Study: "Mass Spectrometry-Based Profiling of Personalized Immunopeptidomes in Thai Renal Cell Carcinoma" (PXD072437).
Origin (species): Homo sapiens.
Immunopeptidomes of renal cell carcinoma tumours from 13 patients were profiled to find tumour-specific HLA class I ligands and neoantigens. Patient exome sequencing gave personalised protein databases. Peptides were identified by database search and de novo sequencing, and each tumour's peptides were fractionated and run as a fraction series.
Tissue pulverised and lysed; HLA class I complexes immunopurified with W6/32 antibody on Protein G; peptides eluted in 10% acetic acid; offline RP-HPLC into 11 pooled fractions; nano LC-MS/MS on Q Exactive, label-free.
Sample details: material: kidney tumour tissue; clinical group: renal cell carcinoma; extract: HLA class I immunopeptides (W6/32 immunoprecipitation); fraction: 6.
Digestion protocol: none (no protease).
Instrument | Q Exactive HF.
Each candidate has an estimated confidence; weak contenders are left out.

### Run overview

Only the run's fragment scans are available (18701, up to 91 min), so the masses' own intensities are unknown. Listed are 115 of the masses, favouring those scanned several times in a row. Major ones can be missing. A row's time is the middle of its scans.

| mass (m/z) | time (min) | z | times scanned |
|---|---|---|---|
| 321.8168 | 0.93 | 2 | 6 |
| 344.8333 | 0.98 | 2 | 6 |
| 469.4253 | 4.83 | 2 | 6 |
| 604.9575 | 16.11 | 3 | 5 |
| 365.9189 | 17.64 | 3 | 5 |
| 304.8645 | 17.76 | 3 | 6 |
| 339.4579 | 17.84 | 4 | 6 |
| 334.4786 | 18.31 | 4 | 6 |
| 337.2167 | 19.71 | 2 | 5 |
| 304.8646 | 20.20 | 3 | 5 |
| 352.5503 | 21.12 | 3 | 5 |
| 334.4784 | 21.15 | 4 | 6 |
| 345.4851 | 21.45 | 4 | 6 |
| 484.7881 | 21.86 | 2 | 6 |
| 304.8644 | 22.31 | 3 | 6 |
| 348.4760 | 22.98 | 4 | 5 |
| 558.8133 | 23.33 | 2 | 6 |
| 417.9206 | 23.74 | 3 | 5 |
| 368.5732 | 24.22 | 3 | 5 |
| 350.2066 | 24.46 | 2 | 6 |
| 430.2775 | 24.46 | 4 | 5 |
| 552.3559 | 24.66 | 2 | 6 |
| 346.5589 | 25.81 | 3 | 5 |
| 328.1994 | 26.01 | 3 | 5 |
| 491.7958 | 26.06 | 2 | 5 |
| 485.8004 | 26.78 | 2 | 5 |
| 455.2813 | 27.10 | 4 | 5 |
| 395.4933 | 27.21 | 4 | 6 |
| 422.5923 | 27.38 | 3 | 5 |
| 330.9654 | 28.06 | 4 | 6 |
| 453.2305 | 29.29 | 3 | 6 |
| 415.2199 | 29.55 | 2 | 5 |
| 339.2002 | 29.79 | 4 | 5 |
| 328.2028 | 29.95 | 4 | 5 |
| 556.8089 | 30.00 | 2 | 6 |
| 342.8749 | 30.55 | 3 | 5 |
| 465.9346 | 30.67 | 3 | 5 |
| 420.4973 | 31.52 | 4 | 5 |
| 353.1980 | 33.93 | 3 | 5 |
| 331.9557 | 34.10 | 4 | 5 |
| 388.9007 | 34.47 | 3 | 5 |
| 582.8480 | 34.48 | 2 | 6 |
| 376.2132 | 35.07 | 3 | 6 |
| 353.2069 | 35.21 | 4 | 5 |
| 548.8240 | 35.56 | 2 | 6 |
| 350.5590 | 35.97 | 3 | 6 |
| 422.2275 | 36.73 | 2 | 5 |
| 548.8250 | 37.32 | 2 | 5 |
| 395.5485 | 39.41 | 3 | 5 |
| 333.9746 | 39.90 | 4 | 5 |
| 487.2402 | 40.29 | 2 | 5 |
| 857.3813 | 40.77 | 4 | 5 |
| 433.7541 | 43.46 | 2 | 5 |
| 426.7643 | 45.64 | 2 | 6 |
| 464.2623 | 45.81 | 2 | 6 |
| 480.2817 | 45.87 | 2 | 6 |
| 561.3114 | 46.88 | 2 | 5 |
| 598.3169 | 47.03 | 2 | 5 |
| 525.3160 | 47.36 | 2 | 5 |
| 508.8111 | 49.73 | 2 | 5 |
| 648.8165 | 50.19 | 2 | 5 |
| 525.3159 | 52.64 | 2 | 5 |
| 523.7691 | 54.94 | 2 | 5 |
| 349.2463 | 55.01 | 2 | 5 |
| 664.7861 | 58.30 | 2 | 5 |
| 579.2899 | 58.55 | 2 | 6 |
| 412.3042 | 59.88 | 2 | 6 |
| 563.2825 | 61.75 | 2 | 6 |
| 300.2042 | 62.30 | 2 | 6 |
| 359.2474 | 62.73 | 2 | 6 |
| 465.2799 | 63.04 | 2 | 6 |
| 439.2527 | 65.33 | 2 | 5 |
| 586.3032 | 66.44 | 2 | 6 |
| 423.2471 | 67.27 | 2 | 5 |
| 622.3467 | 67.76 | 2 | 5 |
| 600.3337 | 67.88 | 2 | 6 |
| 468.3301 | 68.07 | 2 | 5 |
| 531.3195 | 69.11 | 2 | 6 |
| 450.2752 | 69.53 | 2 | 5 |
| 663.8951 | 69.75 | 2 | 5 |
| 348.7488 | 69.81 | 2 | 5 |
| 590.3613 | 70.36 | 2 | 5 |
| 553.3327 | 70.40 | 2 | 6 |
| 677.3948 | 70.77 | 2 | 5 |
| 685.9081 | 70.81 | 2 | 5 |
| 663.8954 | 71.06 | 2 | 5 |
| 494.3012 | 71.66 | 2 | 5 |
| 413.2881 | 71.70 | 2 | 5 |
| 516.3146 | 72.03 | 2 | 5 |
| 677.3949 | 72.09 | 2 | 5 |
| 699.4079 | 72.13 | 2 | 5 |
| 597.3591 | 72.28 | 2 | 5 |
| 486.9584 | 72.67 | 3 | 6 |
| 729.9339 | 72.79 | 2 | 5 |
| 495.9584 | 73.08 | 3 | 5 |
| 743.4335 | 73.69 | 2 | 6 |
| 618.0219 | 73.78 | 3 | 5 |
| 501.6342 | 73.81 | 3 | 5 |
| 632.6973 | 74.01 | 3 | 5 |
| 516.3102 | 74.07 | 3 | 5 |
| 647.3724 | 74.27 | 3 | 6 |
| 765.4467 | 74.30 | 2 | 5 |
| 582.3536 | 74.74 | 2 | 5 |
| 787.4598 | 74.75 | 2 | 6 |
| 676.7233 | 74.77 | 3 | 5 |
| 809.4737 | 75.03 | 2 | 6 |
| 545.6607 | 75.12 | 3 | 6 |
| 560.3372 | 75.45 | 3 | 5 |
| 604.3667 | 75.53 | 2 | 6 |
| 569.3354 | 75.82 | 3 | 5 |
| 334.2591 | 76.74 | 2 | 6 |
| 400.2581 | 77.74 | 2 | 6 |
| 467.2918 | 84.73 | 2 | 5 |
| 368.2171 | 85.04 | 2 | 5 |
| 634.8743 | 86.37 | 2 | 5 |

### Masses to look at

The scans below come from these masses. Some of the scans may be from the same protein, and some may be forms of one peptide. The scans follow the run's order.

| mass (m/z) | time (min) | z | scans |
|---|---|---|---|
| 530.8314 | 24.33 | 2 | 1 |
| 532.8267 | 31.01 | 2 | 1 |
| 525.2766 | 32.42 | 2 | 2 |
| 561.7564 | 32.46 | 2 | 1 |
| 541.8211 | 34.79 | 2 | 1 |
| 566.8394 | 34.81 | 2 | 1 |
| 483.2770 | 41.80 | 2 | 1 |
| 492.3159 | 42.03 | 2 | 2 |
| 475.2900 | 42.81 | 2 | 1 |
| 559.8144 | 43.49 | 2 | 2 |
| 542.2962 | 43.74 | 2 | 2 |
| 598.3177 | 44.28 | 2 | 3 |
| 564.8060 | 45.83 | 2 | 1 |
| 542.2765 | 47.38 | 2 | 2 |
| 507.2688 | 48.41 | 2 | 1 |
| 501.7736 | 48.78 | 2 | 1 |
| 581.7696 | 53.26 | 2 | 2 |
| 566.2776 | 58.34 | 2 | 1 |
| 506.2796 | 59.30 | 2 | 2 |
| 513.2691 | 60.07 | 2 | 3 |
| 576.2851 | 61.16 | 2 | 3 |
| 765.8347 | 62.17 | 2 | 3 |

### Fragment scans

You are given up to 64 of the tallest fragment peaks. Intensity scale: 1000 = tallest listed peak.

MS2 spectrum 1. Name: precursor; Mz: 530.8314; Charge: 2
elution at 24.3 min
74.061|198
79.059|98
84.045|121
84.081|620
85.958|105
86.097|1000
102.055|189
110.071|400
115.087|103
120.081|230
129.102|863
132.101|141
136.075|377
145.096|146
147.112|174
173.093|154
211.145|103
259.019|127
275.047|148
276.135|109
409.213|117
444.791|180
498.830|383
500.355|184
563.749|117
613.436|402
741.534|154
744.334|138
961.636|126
Fragment matches: 132.101 -> y1+ | 500.355 -> y4+ | 613.436 -> y5+ | 741.534 -> y6+ | 444.791 -> y7++ | 173.093 -> b2+ | 74.061 -> a1+ | 145.096 -> a2+ | 498.830 -> p-CH4SO++ | 84.081 -> imm(K-NH3) | 86.097 -> imm(L/I)
Best hit: TAM(+15.99)KLLRVL
Certainty: 0.99
Source protein: RNA polymerase II-associated protein 1 (RPAP1, Q9BWH6)

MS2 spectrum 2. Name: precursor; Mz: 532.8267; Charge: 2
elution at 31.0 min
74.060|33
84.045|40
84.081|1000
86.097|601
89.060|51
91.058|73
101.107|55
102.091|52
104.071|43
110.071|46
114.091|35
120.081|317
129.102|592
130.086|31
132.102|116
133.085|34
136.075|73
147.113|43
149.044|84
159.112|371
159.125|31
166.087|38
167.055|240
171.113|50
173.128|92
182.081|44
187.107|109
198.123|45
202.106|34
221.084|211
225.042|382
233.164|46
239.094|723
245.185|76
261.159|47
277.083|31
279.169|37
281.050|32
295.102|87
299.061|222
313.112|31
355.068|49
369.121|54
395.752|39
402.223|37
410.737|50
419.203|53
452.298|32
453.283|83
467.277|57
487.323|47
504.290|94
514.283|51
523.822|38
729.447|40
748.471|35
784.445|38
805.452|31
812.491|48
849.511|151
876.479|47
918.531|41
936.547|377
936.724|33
Fragment matches: 132.102 -> y1+ | 245.185 -> y2+ | 748.471 -> y6+ | 849.511 -> y7+ | 936.547 -> y8+ | 410.737 -> b7++ | 467.277 -> b8++ | 114.091 -> y1-H2O+ | 487.323 -> y4-H2O+ | 918.531 -> y8-H2O+ | 198.123 -> b2-H2O+ | 402.223 -> b7-NH3++ | 101.107 -> a1+ | 523.822 -> p-H2O++ | 504.290 -> int SRIF | 74.060 -> imm(T) | 84.081 -> imm(K-NH3) | 86.097 -> imm(L/I) | 120.081 -> imm(F)
Best hit: KSTSRIFLL
Certainty: 0.99
Source protein: Unconventional myosin-Ib (MYO1B, O43795)

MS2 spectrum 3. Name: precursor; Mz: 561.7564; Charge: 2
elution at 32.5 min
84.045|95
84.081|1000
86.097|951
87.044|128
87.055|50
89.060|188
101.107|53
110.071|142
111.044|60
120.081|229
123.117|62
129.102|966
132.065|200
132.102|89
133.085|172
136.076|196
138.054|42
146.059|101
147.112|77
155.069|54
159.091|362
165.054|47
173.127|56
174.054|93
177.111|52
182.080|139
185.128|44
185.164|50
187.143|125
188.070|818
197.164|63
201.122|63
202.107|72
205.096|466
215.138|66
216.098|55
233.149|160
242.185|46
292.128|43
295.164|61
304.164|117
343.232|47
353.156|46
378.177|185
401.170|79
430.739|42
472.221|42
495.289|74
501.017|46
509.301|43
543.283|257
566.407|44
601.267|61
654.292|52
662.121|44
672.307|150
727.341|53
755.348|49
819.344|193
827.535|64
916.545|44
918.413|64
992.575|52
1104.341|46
Fragment matches: 205.096 -> y1+ | 304.164 -> y2+ | 216.098 -> b3+ | 353.156 -> b4+ | 601.267 -> b6+ | 672.307 -> b7+ | 819.344 -> b8+ | 918.413 -> b9+ | 654.292 -> b7-H2O+ | 755.348 -> b8-CH4SO+ | 401.170 -> b8-H2O++ | 110.071 -> imm(H) | 120.081 -> imm(F) | 159.091 -> imm(W)
Best hit: GTGHFTAM(+15.99)VW
Certainty: 0.99
Source protein: Golgi-associated plant pathogenesis-related protein 1 (GLIPR2, Q9H4G4)

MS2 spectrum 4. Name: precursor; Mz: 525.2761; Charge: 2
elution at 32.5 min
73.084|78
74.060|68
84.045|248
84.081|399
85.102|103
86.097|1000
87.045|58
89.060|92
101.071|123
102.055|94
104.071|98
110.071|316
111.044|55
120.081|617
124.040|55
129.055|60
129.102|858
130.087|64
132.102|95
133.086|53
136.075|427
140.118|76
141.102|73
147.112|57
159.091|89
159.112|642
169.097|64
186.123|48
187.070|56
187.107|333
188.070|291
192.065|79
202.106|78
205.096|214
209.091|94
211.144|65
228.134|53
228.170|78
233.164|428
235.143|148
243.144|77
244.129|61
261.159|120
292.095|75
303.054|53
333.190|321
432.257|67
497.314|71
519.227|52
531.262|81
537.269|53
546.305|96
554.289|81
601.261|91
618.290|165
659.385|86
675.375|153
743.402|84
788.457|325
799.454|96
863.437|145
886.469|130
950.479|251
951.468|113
Fragment matches: 205.096 -> y1+ | 333.190 -> y2+ | 432.257 -> y3+ | 546.305 -> y4+ | 659.385 -> y5+ | 863.437 -> y7+ | 950.479 -> y8+ | 187.107 -> b2+ | 244.129 -> b3+ | 618.290 -> b6+ | 169.097 -> b2-H2O+ | 554.289 -> b6-CH4SO+ | 601.261 -> b6-NH3+ | 159.112 -> a2+ | 292.095 -> int SGM(+15.99) | 84.081 -> imm(K-NH3) | 86.097 -> imm(L/I) | 159.091 -> imm(W)
Best hit: VSGM(+15.99)LNVKW
Certainty: 0.99
Source protein: Translocon-associated protein subunit beta (SSR2, P43308)

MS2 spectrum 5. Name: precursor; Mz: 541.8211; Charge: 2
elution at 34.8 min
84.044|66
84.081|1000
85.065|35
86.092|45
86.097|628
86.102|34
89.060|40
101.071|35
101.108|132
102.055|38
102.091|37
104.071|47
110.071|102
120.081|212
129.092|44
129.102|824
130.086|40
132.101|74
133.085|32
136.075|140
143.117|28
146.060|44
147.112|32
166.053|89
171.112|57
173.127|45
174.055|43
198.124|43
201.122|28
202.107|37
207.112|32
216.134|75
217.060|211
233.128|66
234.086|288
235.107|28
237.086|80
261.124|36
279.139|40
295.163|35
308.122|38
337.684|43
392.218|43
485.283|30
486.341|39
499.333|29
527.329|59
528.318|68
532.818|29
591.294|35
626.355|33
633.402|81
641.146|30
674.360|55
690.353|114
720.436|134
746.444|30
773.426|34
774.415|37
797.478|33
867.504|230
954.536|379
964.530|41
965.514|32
Fragment matches: 132.101 -> y1+ | 486.341 -> y4+ | 633.402 -> y5+ | 720.436 -> y6+ | 867.504 -> y7+ | 954.536 -> y8+ | 216.134 -> b2+ | 198.124 -> b2-H2O+ | 101.108 -> a1+ | 532.818 -> p-H2O++ | 84.081 -> imm(K-NH3) | 86.097 -> imm(L/I) | 120.081 -> imm(F)
Best hit: KSFSFVRVI
Certainty: 0.99
Source protein: Dolichyl pyrophosphate Glc1Man9GlcNAc2 alpha-1,3-glucosyltransferase (ALG8, Q9BVK2)

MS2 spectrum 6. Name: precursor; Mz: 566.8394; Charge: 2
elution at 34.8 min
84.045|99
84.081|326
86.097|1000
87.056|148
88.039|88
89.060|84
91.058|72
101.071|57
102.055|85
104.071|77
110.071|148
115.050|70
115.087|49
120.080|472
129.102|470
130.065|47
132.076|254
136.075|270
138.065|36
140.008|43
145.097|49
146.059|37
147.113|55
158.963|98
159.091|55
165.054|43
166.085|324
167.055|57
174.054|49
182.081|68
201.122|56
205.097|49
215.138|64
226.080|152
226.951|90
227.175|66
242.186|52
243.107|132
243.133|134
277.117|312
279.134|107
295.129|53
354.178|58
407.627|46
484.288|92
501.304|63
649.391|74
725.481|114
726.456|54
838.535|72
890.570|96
Fragment matches: 166.085 -> y1+ | 295.129 -> y2+ | 649.391 -> y5+ | 890.570 -> y7+ | 243.107 -> b2+ | 484.288 -> b4+ | 277.117 -> y2-H2O+ | 501.304 -> y8-NH3++ | 226.080 -> b2-NH3+ | 354.178 -> b3-NH3+ | 87.056 -> a1+ | 215.138 -> int LE-CO | 227.175 -> int IL | 242.186 -> int KL | 243.133 -> int LE | 84.045 -> imm(E-H2O) | 84.081 -> imm(K-NH3) | 86.097 -> imm(L/I) | 101.071 -> imm(Q) | 102.055 -> imm(E) | 120.080 -> imm(F)
Best hit: NQKLKILEF
Certainty: 0.99
Source protein: Dynamin-binding protein (DNMBP, Q6XZF7)

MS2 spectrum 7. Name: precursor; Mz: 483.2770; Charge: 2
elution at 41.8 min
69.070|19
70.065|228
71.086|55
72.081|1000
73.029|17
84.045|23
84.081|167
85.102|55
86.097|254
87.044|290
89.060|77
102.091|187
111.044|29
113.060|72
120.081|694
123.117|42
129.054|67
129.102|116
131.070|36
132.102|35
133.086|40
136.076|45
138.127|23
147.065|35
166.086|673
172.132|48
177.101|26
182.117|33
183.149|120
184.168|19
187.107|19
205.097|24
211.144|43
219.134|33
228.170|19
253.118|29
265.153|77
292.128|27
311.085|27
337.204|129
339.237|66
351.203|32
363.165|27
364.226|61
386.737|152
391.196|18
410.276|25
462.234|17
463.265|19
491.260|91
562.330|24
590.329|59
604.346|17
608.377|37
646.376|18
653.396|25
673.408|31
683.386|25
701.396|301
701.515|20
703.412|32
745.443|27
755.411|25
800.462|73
Fragment matches: 166.086 -> y1+ | 265.153 -> y2+ | 755.411 -> y7+ | 211.144 -> b2+ | 339.237 -> b3+ | 410.276 -> b4+ | 701.396 -> b7+ | 351.203 -> b7++ | 800.462 -> b8+ | 683.386 -> b7-H2O+ | 183.149 -> a2+ | 177.101 -> int GF-CO | 205.097 -> int GF | 292.128 -> int SGF | 363.165 -> int ASGF | 391.196 -> int SGFV | 70.065 -> imm(P) | 72.081 -> imm(V) | 84.081 -> imm(K-NH3) | 86.097 -> imm(L/I) | 120.081 -> imm(F)
Best hit: PLKASGFVF
Certainty: 0.98
Source protein: Helicase-like transcription factor (HLTF, Q14527)

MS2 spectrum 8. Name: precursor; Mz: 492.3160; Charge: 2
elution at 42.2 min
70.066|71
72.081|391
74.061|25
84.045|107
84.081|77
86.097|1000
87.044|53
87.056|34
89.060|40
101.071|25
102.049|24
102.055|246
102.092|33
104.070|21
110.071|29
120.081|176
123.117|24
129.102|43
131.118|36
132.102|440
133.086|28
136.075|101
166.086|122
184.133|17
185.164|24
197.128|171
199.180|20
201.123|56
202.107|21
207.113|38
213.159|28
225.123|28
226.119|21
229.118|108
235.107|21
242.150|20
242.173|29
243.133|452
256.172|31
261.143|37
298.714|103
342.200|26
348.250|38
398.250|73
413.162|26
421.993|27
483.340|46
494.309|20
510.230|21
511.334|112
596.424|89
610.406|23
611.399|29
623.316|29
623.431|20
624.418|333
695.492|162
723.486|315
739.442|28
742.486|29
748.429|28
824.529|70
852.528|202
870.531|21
Fragment matches: 132.102 -> y1+ | 261.143 -> y2+ | 742.486 -> y6+ | 870.531 -> y7+ | 242.150 -> b2+ | 398.250 -> b3+ | 511.334 -> b4+ | 256.172 -> b4++ | 624.418 -> b5+ | 723.486 -> b6+ | 852.528 -> b7+ | 243.133 -> y2-H2O+ | 342.200 -> y3-H2O+ | 225.123 -> b2-NH3+ | 494.309 -> b4-NH3+ | 483.340 -> a4+ | 596.424 -> a5+ | 695.492 -> a6+ | 824.529 -> a7+ | 185.164 -> int IV-CO | 201.123 -> int VE-CO | 213.159 -> int IV | 229.118 -> int VE | 72.081 -> imm(V) | 84.045 -> imm(E-H2O) | 86.097 -> imm(L/I) | 101.071 -> imm(Q) | 102.055 -> imm(E)
Best hit: LQRIIVEL
Certainty: 0.99
Source protein: Peptide-N(4)-(N-acetyl-beta-glucosaminyl)asparagine amidase (NGLY1, Q96IV0)

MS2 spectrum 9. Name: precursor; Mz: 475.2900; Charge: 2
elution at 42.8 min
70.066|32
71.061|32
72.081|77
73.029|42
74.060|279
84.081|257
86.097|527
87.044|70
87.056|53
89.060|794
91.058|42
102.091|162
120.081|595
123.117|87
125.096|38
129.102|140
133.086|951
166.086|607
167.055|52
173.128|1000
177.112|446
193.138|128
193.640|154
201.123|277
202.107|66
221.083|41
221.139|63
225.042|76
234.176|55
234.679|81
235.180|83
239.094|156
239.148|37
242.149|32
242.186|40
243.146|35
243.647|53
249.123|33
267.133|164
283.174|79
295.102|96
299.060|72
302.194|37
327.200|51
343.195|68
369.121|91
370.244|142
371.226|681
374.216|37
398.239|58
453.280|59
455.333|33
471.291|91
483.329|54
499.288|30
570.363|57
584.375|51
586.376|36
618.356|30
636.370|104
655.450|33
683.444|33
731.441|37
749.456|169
Fragment matches: 166.086 -> y1+ | 267.133 -> y2+ | 636.370 -> y6+ | 749.456 -> y7+ | 201.123 -> b2+ | 570.363 -> b6+ | 683.444 -> b7+ | 249.123 -> y2-H2O+ | 618.356 -> y6-H2O+ | 731.441 -> y7-H2O+ | 173.128 -> a2+ | 655.450 -> a7+ | 242.149 -> int AGL | 343.195 -> int AGLT | 370.244 -> int IKAG | 74.060 -> imm(T) | 84.081 -> imm(K-NH3) | 86.097 -> imm(L/I) | 120.081 -> imm(F)
Best hit: SLIKAGLTF
Certainty: 0.99
Source protein: Protein MON2 homolog (MON2, Q7Z3U7)

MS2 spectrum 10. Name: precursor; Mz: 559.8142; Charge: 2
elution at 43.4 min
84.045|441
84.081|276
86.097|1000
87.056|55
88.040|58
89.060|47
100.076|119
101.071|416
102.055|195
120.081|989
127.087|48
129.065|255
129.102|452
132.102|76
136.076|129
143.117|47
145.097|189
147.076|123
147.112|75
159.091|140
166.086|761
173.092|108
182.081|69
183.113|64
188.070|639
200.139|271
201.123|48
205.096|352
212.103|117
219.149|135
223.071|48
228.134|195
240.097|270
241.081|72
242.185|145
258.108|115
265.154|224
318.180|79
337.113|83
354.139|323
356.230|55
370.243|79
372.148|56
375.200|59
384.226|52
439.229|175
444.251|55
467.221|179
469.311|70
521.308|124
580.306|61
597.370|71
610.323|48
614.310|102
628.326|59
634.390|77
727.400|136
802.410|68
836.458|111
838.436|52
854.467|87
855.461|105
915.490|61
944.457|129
Fragment matches: 166.086 -> y1+ | 265.154 -> y2+ | 521.308 -> y4+ | 634.390 -> y5+ | 258.108 -> b2+ | 372.148 -> b3+ | 854.467 -> b7+ | 375.200 -> y3-H2O+ | 240.097 -> b2-H2O+ | 241.081 -> b2-NH3+ | 354.139 -> b3-H2O+ | 467.221 -> b4-H2O+ | 580.306 -> b5-H2O+ | 836.458 -> b7-H2O+ | 102.055 -> a1+ | 200.139 -> int NI-CO | 228.134 -> int NI | 242.185 -> int LK | 356.230 -> int KQV | 370.243 -> int LKQ | 469.311 -> int NILK | 84.045 -> imm(E-H2O) | 84.081 -> imm(K-NH3) | 86.097 -> imm(L/I) | 87.056 -> imm(N) | 101.071 -> imm(Q) | 120.081 -> imm(F)
Best hit: EQNILKQVF
Certainty: 0.99
Source protein: Inositol 1,4,5-trisphosphate-gated calcium channel ITPR3 (ITPR3, Q14573)

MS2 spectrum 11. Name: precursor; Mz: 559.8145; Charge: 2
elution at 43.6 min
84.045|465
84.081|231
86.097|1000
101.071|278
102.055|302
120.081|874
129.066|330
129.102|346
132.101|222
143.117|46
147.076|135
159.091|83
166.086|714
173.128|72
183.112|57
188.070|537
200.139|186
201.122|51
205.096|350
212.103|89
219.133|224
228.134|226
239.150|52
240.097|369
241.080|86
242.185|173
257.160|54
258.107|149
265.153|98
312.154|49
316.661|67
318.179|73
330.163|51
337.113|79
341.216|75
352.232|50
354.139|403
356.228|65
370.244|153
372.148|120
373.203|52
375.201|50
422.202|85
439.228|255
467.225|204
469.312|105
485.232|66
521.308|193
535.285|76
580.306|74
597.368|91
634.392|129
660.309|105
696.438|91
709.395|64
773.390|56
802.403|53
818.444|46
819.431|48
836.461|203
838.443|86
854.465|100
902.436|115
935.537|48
Same precursor as scan 10 and at about the same time. Recurring here: that scan's b2+, b3+, b7+, y1+, y2+, y4+ and y5+.
Fragment matches: 166.086 -> y1+ | 265.153 -> y2+ | 521.308 -> y4+ | 634.392 -> y5+ | 258.107 -> b2+ | 372.148 -> b3+ | 485.232 -> b4+ | 854.465 -> b7+ | 375.201 -> y3-H2O+ | 240.097 -> b2-H2O+ | 241.080 -> b2-NH3+ | 354.139 -> b3-H2O+ | 467.225 -> b4-H2O+ | 580.306 -> b5-H2O+ | 709.395 -> b6-NH3+ | 836.461 -> b7-H2O+ | 935.537 -> b8-H2O+ | 102.055 -> a1+ | 200.139 -> int NI-CO | 228.134 -> int NI | 242.185 -> int LK | 257.160 -> int KQ | 341.216 -> int NIL | 356.228 -> int KQV | 370.244 -> int LKQ | 469.312 -> int NILK | 84.045 -> imm(E-H2O) | 84.081 -> imm(K-NH3) | 86.097 -> imm(L/I) | 101.071 -> imm(Q) | 120.081 -> imm(F)
Best hit: EQNILKQVF
Certainty: 0.99
Source protein: Inositol 1,4,5-trisphosphate-gated calcium channel ITPR3 (ITPR3, Q14573)

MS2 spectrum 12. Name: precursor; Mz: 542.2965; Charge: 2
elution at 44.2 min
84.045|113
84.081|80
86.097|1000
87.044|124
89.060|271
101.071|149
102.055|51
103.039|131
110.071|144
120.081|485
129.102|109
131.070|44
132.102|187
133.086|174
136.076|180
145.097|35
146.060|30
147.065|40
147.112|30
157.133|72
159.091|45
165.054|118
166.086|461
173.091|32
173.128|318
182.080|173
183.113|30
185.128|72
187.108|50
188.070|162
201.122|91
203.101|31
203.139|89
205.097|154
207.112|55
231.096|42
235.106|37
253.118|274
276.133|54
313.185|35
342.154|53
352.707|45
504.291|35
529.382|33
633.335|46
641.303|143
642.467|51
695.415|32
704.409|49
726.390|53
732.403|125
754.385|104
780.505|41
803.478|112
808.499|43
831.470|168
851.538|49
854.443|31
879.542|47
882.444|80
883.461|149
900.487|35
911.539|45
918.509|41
Fragment matches: 166.086 -> y1+ | 253.118 -> y2+ | 883.461 -> y7+ | 201.122 -> b2+ | 504.291 -> b4+ | 633.335 -> b5+ | 732.403 -> b6+ | 831.470 -> b7+ | 918.509 -> b8+ | 235.106 -> y2-H2O+ | 183.113 -> b2-H2O+ | 900.487 -> b8-H2O+ | 173.128 -> a2+ | 704.409 -> a6+ | 803.478 -> a7+ | 84.045 -> imm(E-H2O) | 102.055 -> imm(E) | 120.081 -> imm(F)
Best hit: TVFREVVSF
Certainty: 0.99
Source protein: Cytosolic endo-beta-N-acetylglucosaminidase (ENGASE, Q8NFI3)

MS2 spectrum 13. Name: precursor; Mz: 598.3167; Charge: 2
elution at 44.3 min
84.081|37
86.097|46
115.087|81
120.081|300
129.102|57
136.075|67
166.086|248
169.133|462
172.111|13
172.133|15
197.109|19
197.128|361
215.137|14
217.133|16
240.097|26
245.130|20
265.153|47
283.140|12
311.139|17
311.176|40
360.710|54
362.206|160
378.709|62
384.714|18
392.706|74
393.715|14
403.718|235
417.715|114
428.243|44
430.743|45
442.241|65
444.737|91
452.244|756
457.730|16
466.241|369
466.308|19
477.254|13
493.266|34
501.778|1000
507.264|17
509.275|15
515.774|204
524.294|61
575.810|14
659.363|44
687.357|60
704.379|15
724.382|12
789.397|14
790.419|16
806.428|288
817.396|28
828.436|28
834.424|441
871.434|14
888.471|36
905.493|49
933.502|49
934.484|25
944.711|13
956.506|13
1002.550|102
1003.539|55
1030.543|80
Fragment matches: 166.086 -> y1+ | 265.153 -> y2+ | 362.206 -> y3+ | 509.275 -> y4+ | 828.436 -> y6+ | 240.097 -> b2+ | 524.294 -> b4+ | 687.357 -> b5+ | 834.424 -> b6+ | 417.715 -> b6++ | 466.241 -> b7++ | 1030.543 -> b8+ | 515.774 -> b8++ | 507.264 -> b4-NH3+ | 817.396 -> b6-NH3+ | 457.730 -> b7-NH3++ | 659.363 -> a5+ | 806.428 -> a6+ | 1002.550 -> a8+ | 84.081 -> imm(K-NH3) | 120.081 -> imm(F) | 136.075 -> imm(Y)
Best hit: (-17.03)-QQKRYFPVF
Certainty: 0.99
Source protein: Schlafen family member 5 (SLFN5, Q08AF3)

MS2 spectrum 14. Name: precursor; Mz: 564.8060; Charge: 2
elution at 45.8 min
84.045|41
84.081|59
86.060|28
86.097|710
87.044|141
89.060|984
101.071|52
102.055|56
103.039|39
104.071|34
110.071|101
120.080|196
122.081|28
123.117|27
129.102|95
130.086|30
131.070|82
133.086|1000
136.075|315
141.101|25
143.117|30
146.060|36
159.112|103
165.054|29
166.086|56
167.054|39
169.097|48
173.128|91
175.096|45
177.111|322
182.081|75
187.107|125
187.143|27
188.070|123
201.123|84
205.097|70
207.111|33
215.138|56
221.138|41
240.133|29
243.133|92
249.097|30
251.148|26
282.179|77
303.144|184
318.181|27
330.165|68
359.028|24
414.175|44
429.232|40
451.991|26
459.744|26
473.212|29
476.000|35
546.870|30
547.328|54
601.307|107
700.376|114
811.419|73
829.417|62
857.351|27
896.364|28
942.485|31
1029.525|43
Fragment matches: 166.086 -> y1+ | 303.144 -> y2+ | 601.307 -> y5+ | 700.376 -> y6+ | 829.417 -> y7+ | 1029.525 -> y9+ | 187.107 -> b2+ | 429.232 -> b4+ | 414.175 -> y3-NH3+ | 169.097 -> b2-H2O+ | 282.179 -> b3-H2O+ | 159.112 -> a2+ | 330.165 -> int SLE | 84.045 -> imm(E-H2O) | 86.097 -> imm(L/I) | 101.071 -> imm(Q) | 102.055 -> imm(E) | 110.071 -> imm(H) | 120.080 -> imm(F)
Best hit: VSLEVGLQHF
Certainty: 0.99
Source protein: Protein PML (PML, P29590)

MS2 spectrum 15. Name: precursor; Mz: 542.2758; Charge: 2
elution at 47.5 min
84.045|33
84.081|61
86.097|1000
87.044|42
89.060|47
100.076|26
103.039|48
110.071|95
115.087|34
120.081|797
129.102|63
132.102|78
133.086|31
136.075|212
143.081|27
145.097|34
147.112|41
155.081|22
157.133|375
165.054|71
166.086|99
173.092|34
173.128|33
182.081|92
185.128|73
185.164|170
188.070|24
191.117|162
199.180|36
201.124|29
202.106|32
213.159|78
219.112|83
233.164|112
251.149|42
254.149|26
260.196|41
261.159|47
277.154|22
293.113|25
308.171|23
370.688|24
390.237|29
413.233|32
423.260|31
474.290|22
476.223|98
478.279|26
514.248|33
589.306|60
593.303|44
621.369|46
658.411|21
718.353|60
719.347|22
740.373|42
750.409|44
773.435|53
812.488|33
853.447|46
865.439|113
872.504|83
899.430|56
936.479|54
Fragment matches: 166.086 -> y1+ | 621.369 -> y5+ | 750.409 -> y6+ | 865.439 -> y7+ | 936.479 -> y8+ | 219.112 -> b2+ | 718.353 -> b6+ | 191.117 -> a2+ | 173.128 -> int LS-CO | 201.124 -> int LS | 84.045 -> imm(E-H2O) | 86.097 -> imm(L/I) | 120.081 -> imm(F)
Best hit: FADEVRLSF
Certainty: 0.99
Source protein: Fermitin family homolog 2 (FERMT2, Q96AC1)

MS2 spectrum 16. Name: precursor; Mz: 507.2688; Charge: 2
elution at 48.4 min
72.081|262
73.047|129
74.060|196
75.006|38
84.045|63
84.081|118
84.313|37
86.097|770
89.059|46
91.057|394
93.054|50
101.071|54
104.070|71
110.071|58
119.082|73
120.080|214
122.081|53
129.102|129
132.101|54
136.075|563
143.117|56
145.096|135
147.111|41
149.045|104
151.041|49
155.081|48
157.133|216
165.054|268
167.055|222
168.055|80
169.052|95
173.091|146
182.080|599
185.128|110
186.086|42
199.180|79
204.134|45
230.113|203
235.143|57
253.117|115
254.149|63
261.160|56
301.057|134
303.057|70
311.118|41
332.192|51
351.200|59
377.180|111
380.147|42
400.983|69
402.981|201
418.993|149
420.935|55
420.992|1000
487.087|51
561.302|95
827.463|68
Fragment matches: 182.080 -> y1+ | 253.117 -> y2+ | 230.113 -> b2+ | 377.180 -> b3+ | 561.302 -> b5+ | 74.060 -> a1+ | 332.192 -> int FIA | 72.081 -> imm(V) | 84.045 -> imm(Q-NH3) | 86.097 -> imm(L/I) | 101.071 -> imm(Q) | 120.080 -> imm(F) | 136.075 -> imm(Y)
Best hit: TQFIAVTAY
Certainty: 0.98
Source protein: Eomesodermin homolog (EOMES, O95936) (or a close relative)

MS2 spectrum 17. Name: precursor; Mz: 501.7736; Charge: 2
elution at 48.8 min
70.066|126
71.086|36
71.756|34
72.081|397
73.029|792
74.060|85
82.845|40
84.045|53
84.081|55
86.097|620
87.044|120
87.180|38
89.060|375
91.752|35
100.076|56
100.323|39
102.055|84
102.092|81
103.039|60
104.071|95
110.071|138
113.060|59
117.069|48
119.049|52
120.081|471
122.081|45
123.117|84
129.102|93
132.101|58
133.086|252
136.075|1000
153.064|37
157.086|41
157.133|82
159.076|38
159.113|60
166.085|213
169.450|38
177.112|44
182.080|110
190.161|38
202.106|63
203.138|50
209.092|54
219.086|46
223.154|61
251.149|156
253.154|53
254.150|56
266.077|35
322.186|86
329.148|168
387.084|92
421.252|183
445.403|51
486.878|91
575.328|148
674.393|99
Fragment matches: 166.085 -> y1+ | 329.148 -> y2+ | 251.149 -> b2+ | 322.186 -> b3+ | 421.252 -> b4+ | 575.328 -> b6+ | 674.393 -> b7+ | 223.154 -> a2+ | 254.150 -> int VPG | 70.066 -> imm(P) | 72.081 -> imm(V) | 86.097 -> imm(L/I) | 110.071 -> imm(H) | 120.081 -> imm(F) | 136.075 -> imm(Y)
Best hit: HLAVPGVYF
Certainty: 0.99
Source protein: UBX domain-containing protein 6 (UBXN6, Q9BZV1)

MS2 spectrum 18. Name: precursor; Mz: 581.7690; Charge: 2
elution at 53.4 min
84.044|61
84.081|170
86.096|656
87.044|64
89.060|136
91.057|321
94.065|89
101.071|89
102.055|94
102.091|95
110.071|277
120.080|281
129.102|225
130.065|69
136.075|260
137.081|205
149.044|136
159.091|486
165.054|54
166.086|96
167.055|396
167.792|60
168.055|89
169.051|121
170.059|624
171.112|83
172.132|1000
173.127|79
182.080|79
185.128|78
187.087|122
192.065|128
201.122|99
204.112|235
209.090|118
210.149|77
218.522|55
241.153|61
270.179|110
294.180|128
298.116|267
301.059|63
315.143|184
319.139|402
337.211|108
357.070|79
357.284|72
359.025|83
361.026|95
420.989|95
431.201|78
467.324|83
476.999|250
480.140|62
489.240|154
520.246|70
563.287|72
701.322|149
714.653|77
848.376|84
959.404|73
Fragment matches: 182.080 -> y1+ | 319.139 -> y2+ | 489.240 -> y4+ | 701.322 -> y6+ | 315.143 -> b2+ | 298.116 -> b2-NH3+ | 520.246 -> int PDGIH | 84.044 -> imm(Q-NH3) | 86.096 -> imm(L/I) | 101.071 -> imm(Q) | 110.071 -> imm(H) | 120.080 -> imm(F) | 136.075 -> imm(Y) | 159.091 -> imm(W)
Best hit: WQFPDGIHY
Certainty: 0.99
Source protein: Prion-like protein doppel (PRND, Q9UKY0)

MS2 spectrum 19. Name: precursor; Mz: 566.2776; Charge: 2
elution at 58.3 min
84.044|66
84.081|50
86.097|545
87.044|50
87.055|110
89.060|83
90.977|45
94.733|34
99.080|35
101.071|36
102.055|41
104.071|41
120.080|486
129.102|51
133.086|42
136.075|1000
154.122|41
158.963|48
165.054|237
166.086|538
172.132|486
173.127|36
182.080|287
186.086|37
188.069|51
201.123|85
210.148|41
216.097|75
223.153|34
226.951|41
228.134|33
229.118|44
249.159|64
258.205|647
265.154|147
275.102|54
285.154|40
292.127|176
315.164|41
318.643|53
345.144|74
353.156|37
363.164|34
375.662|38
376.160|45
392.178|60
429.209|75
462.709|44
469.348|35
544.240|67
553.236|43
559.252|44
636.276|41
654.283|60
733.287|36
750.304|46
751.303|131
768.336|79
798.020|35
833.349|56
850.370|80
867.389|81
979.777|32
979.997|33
Fragment matches: 166.086 -> y1+ | 265.154 -> y2+ | 292.127 -> b2+ | 553.236 -> b4+ | 654.283 -> b5+ | 768.336 -> b6+ | 867.389 -> b7+ | 275.102 -> b2-NH3+ | 636.276 -> b5-H2O+ | 750.304 -> b6-H2O+ | 751.303 -> b6-NH3+ | 850.370 -> b7-NH3+ | 315.164 -> int TNV | 363.164 -> int FNT | 429.209 -> int NTNV | 84.044 -> imm(Q-NH3) | 87.055 -> imm(N) | 101.071 -> imm(Q) | 120.080 -> imm(F) | 136.075 -> imm(Y)
Best hit: YQFNTNVVF
Certainty: 0.99
Source protein: Biotinidase (BTD, P43251)

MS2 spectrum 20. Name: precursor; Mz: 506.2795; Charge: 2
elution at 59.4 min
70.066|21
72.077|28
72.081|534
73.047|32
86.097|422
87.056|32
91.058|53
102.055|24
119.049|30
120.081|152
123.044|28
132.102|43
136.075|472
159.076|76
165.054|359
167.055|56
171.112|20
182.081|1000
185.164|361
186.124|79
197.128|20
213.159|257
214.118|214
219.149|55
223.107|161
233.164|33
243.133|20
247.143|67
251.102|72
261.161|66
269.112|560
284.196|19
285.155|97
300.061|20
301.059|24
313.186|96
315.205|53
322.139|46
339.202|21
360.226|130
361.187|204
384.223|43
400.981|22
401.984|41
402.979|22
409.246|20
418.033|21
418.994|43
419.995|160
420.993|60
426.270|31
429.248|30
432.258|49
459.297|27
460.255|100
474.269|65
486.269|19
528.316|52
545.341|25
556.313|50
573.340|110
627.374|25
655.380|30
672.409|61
Fragment matches: 182.081 -> y1+ | 269.112 -> y2+ | 213.159 -> b2+ | 360.226 -> b3+ | 459.297 -> b4+ | 573.340 -> b5+ | 672.409 -> b6+ | 251.102 -> y2-H2O+ | 322.139 -> y3-H2O+ | 556.313 -> b5-NH3+ | 655.380 -> b6-NH3+ | 185.164 -> a2+ | 545.341 -> a5+ | 159.076 -> int AS | 171.112 -> int VA | 186.124 -> int VN-CO | 214.118 -> int VN | 219.149 -> int FV-CO | 233.164 -> int LF-CO | 247.143 -> int FV | 261.161 -> int LF | 285.155 -> int NVA | 313.186 -> int VNV | 361.187 -> int FVN | 384.223 -> int VNVA | 460.255 -> int FVNV | 474.269 -> int LFVN | 72.081 -> imm(V) | 86.097 -> imm(L/I) | 87.056 -> imm(N) | 120.081 -> imm(F) | 136.075 -> imm(Y)
Best hit: VLFVNVASY
Certainty: 0.99
Source protein: Glutathione peroxidase 3 (GPX3, P22352)

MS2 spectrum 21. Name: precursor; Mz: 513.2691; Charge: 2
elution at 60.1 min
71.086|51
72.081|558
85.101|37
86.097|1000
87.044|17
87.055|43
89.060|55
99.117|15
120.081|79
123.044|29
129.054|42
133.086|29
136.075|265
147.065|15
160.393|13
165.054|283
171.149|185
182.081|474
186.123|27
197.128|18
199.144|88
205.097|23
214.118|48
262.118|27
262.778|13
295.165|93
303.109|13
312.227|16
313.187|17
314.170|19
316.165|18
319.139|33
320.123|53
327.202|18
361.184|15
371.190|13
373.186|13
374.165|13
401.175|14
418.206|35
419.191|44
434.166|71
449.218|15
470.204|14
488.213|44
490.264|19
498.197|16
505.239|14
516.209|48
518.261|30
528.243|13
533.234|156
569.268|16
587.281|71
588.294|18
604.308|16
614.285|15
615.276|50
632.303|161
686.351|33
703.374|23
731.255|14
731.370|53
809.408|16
Fragment matches: 182.081 -> y1+ | 295.165 -> y2+ | 199.144 -> b2+ | 314.170 -> b3+ | 371.190 -> b4+ | 518.261 -> b5+ | 632.303 -> b6+ | 731.370 -> b7+ | 490.264 -> y4-H2O+ | 615.276 -> b6-NH3+ | 171.149 -> a2+ | 604.308 -> a6+ | 703.374 -> a7+ | 186.123 -> int NV-CO | 205.097 -> int GF | 214.118 -> int NV | 262.118 -> int FN | 319.139 -> int GFN | 320.123 -> int DGF | 327.202 -> int NVL | 361.184 -> int FNV | 418.206 -> int GFNV | 419.191 -> int VDGF | 434.166 -> int DGFN | 72.081 -> imm(V) | 86.097 -> imm(L/I) | 87.055 -> imm(N) | 120.081 -> imm(F) | 136.075 -> imm(Y)
Best hit: VVDGFNVLY
Certainty: 0.99
Source protein: Pyridoxal-dependent decarboxylase domain-containing protein 1 (PDXDC1, Q6P996)

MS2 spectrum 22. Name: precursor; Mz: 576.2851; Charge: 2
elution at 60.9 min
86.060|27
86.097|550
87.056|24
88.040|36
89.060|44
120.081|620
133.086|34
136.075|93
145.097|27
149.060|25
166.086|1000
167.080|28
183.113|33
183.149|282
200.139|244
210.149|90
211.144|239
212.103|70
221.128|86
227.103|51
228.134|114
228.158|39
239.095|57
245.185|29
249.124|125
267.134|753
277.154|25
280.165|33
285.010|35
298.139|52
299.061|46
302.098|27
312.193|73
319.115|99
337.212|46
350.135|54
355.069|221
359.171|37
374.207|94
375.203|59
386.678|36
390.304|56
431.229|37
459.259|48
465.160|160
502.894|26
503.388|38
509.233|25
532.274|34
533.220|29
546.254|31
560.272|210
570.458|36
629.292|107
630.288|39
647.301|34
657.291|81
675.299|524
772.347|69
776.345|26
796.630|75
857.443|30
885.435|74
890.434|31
Fragment matches: 166.086 -> y1+ | 267.134 -> y2+ | 211.144 -> b2+ | 374.207 -> b3+ | 431.229 -> b4+ | 560.272 -> b5+ | 675.299 -> b6+ | 772.347 -> b7+ | 885.435 -> b8+ | 249.124 -> y2-H2O+ | 459.259 -> y4-H2O+ | 657.291 -> b6-H2O+ | 183.149 -> a2+ | 532.274 -> a5+ | 647.301 -> a6+ | 857.443 -> a8+ | 277.154 -> int LY | 302.098 -> int GED | 312.193 -> int PIT | 350.135 -> int YGE | 465.160 -> int YGED | 86.097 -> imm(L/I) | 88.040 -> imm(D) | 120.081 -> imm(F) | 136.075 -> imm(Y)
Best hit: PLYGEDPITF
Certainty: 0.99
Source protein: Tyrosine-protein phosphatase non-receptor type 12 (PTPN12, Q05209)

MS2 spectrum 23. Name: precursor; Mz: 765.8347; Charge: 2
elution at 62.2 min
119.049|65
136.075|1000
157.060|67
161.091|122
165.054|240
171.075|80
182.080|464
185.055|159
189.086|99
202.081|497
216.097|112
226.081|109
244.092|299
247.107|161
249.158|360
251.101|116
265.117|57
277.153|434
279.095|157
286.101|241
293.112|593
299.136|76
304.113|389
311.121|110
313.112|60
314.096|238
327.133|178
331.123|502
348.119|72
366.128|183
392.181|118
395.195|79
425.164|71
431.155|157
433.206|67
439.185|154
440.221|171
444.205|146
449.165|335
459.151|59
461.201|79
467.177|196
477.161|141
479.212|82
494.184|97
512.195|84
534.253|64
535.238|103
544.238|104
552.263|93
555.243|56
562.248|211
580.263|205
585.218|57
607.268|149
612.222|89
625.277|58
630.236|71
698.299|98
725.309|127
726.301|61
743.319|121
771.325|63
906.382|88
Fragment matches: 182.080 -> y1+ | 311.121 -> y2+ | 425.164 -> y3+ | 512.195 -> y4+ | 625.277 -> y5+ | 189.086 -> b2+ | 304.113 -> b3+ | 467.177 -> b4+ | 580.263 -> b5+ | 743.319 -> b6+ | 906.382 -> b7+ | 293.112 -> y2-H2O+ | 494.184 -> y4-H2O+ | 607.268 -> y5-H2O+ | 771.325 -> y6-NH3+ | 171.075 -> b2-H2O+ | 286.101 -> b3-H2O+ | 449.165 -> b4-H2O+ | 562.248 -> b5-H2O+ | 725.309 -> b6-H2O+ | 161.091 -> a2+ | 552.263 -> a5+ | 202.081 -> int SN | 216.097 -> int NE-CO | 226.081 -> int NE-H2O | 244.092 -> int NE | 249.158 -> int YL-CO | 251.101 -> int DY-CO | 277.153 -> int YL | 279.095 -> int DY | 299.136 -> int YY-CO | 313.112 -> int SNE-H2O | 327.133 -> int YY | 331.123 -> int SNE | 348.119 -> int SDY-H2O | 366.128 -> int SDY | 392.181 -> int DYL | 444.205 -> int ISNE | 479.212 -> int SDYL | 555.243 -> int DYLY | 136.075 -> imm(Y)
Best hit: TSDYLYYISNEY
Certainty: 0.99
Source protein: Dipeptidyl peptidase 4 (DPP4, P27487)

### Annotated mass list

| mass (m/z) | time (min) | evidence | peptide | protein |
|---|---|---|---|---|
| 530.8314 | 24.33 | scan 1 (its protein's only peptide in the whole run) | TAM(+15.99)KLLRVL | RPAP1 (rests on one peptide) |
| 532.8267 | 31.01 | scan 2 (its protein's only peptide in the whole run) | KSTSRIFLL | MYO1B (rests on one peptide) |
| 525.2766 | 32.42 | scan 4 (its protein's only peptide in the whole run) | VSGM(+15.99)LNVKW | SSR2 (rests on one peptide) |
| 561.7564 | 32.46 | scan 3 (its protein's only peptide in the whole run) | GTGHFTAM(+15.99)VW | GLIPR2 (rests on one peptide) |
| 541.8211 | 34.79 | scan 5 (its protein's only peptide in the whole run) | KSFSFVRVI | ALG8 (rests on one peptide) |
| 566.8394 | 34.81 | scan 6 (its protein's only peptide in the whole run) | NQKLKILEF | DNMBP (rests on one peptide) |
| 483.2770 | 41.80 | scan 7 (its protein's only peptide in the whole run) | PLKASGFVF | HLTF (rests on one peptide) |
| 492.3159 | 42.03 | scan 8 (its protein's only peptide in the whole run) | LQRIIVEL | NGLY1 (rests on one peptide) |
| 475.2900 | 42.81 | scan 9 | SLIKAGLTF | MON2 |
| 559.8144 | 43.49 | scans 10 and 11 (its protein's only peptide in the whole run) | EQNILKQVF | ITPR3 (rests on one peptide) |
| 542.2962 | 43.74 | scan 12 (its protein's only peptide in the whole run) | TVFREVVSF | ENGASE (rests on one peptide) |
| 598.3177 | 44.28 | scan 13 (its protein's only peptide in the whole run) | (-17.03)-QQKRYFPVF | SLFN5 (rests on one peptide) |
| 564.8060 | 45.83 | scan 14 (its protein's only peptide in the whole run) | VSLEVGLQHF | PML (rests on one peptide) |
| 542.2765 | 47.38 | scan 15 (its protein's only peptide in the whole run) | FADEVRLSF | FERMT2 (rests on one peptide) |
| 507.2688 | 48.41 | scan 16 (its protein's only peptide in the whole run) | TQFIAVTAY | EOMES (or a close relative) (rests on one peptide) |
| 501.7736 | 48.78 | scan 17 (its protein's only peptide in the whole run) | HLAVPGVYF | UBXN6 (rests on one peptide) |
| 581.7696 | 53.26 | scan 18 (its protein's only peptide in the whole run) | WQFPDGIHY | PRND (rests on one peptide) |
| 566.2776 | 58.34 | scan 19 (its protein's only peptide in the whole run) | YQFNTNVVF | BTD (rests on one peptide) |
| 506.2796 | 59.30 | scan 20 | VLFVNVASY | GPX3 |
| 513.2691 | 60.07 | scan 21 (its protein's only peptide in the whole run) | VVDGFNVLY | PDXDC1 (rests on one peptide) |
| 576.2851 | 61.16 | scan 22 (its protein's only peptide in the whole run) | PLYGEDPITF | PTPN12 (rests on one peptide) |
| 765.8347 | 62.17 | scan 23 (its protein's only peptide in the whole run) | TSDYLYYISNEY | DPP4 (rests on one peptide) |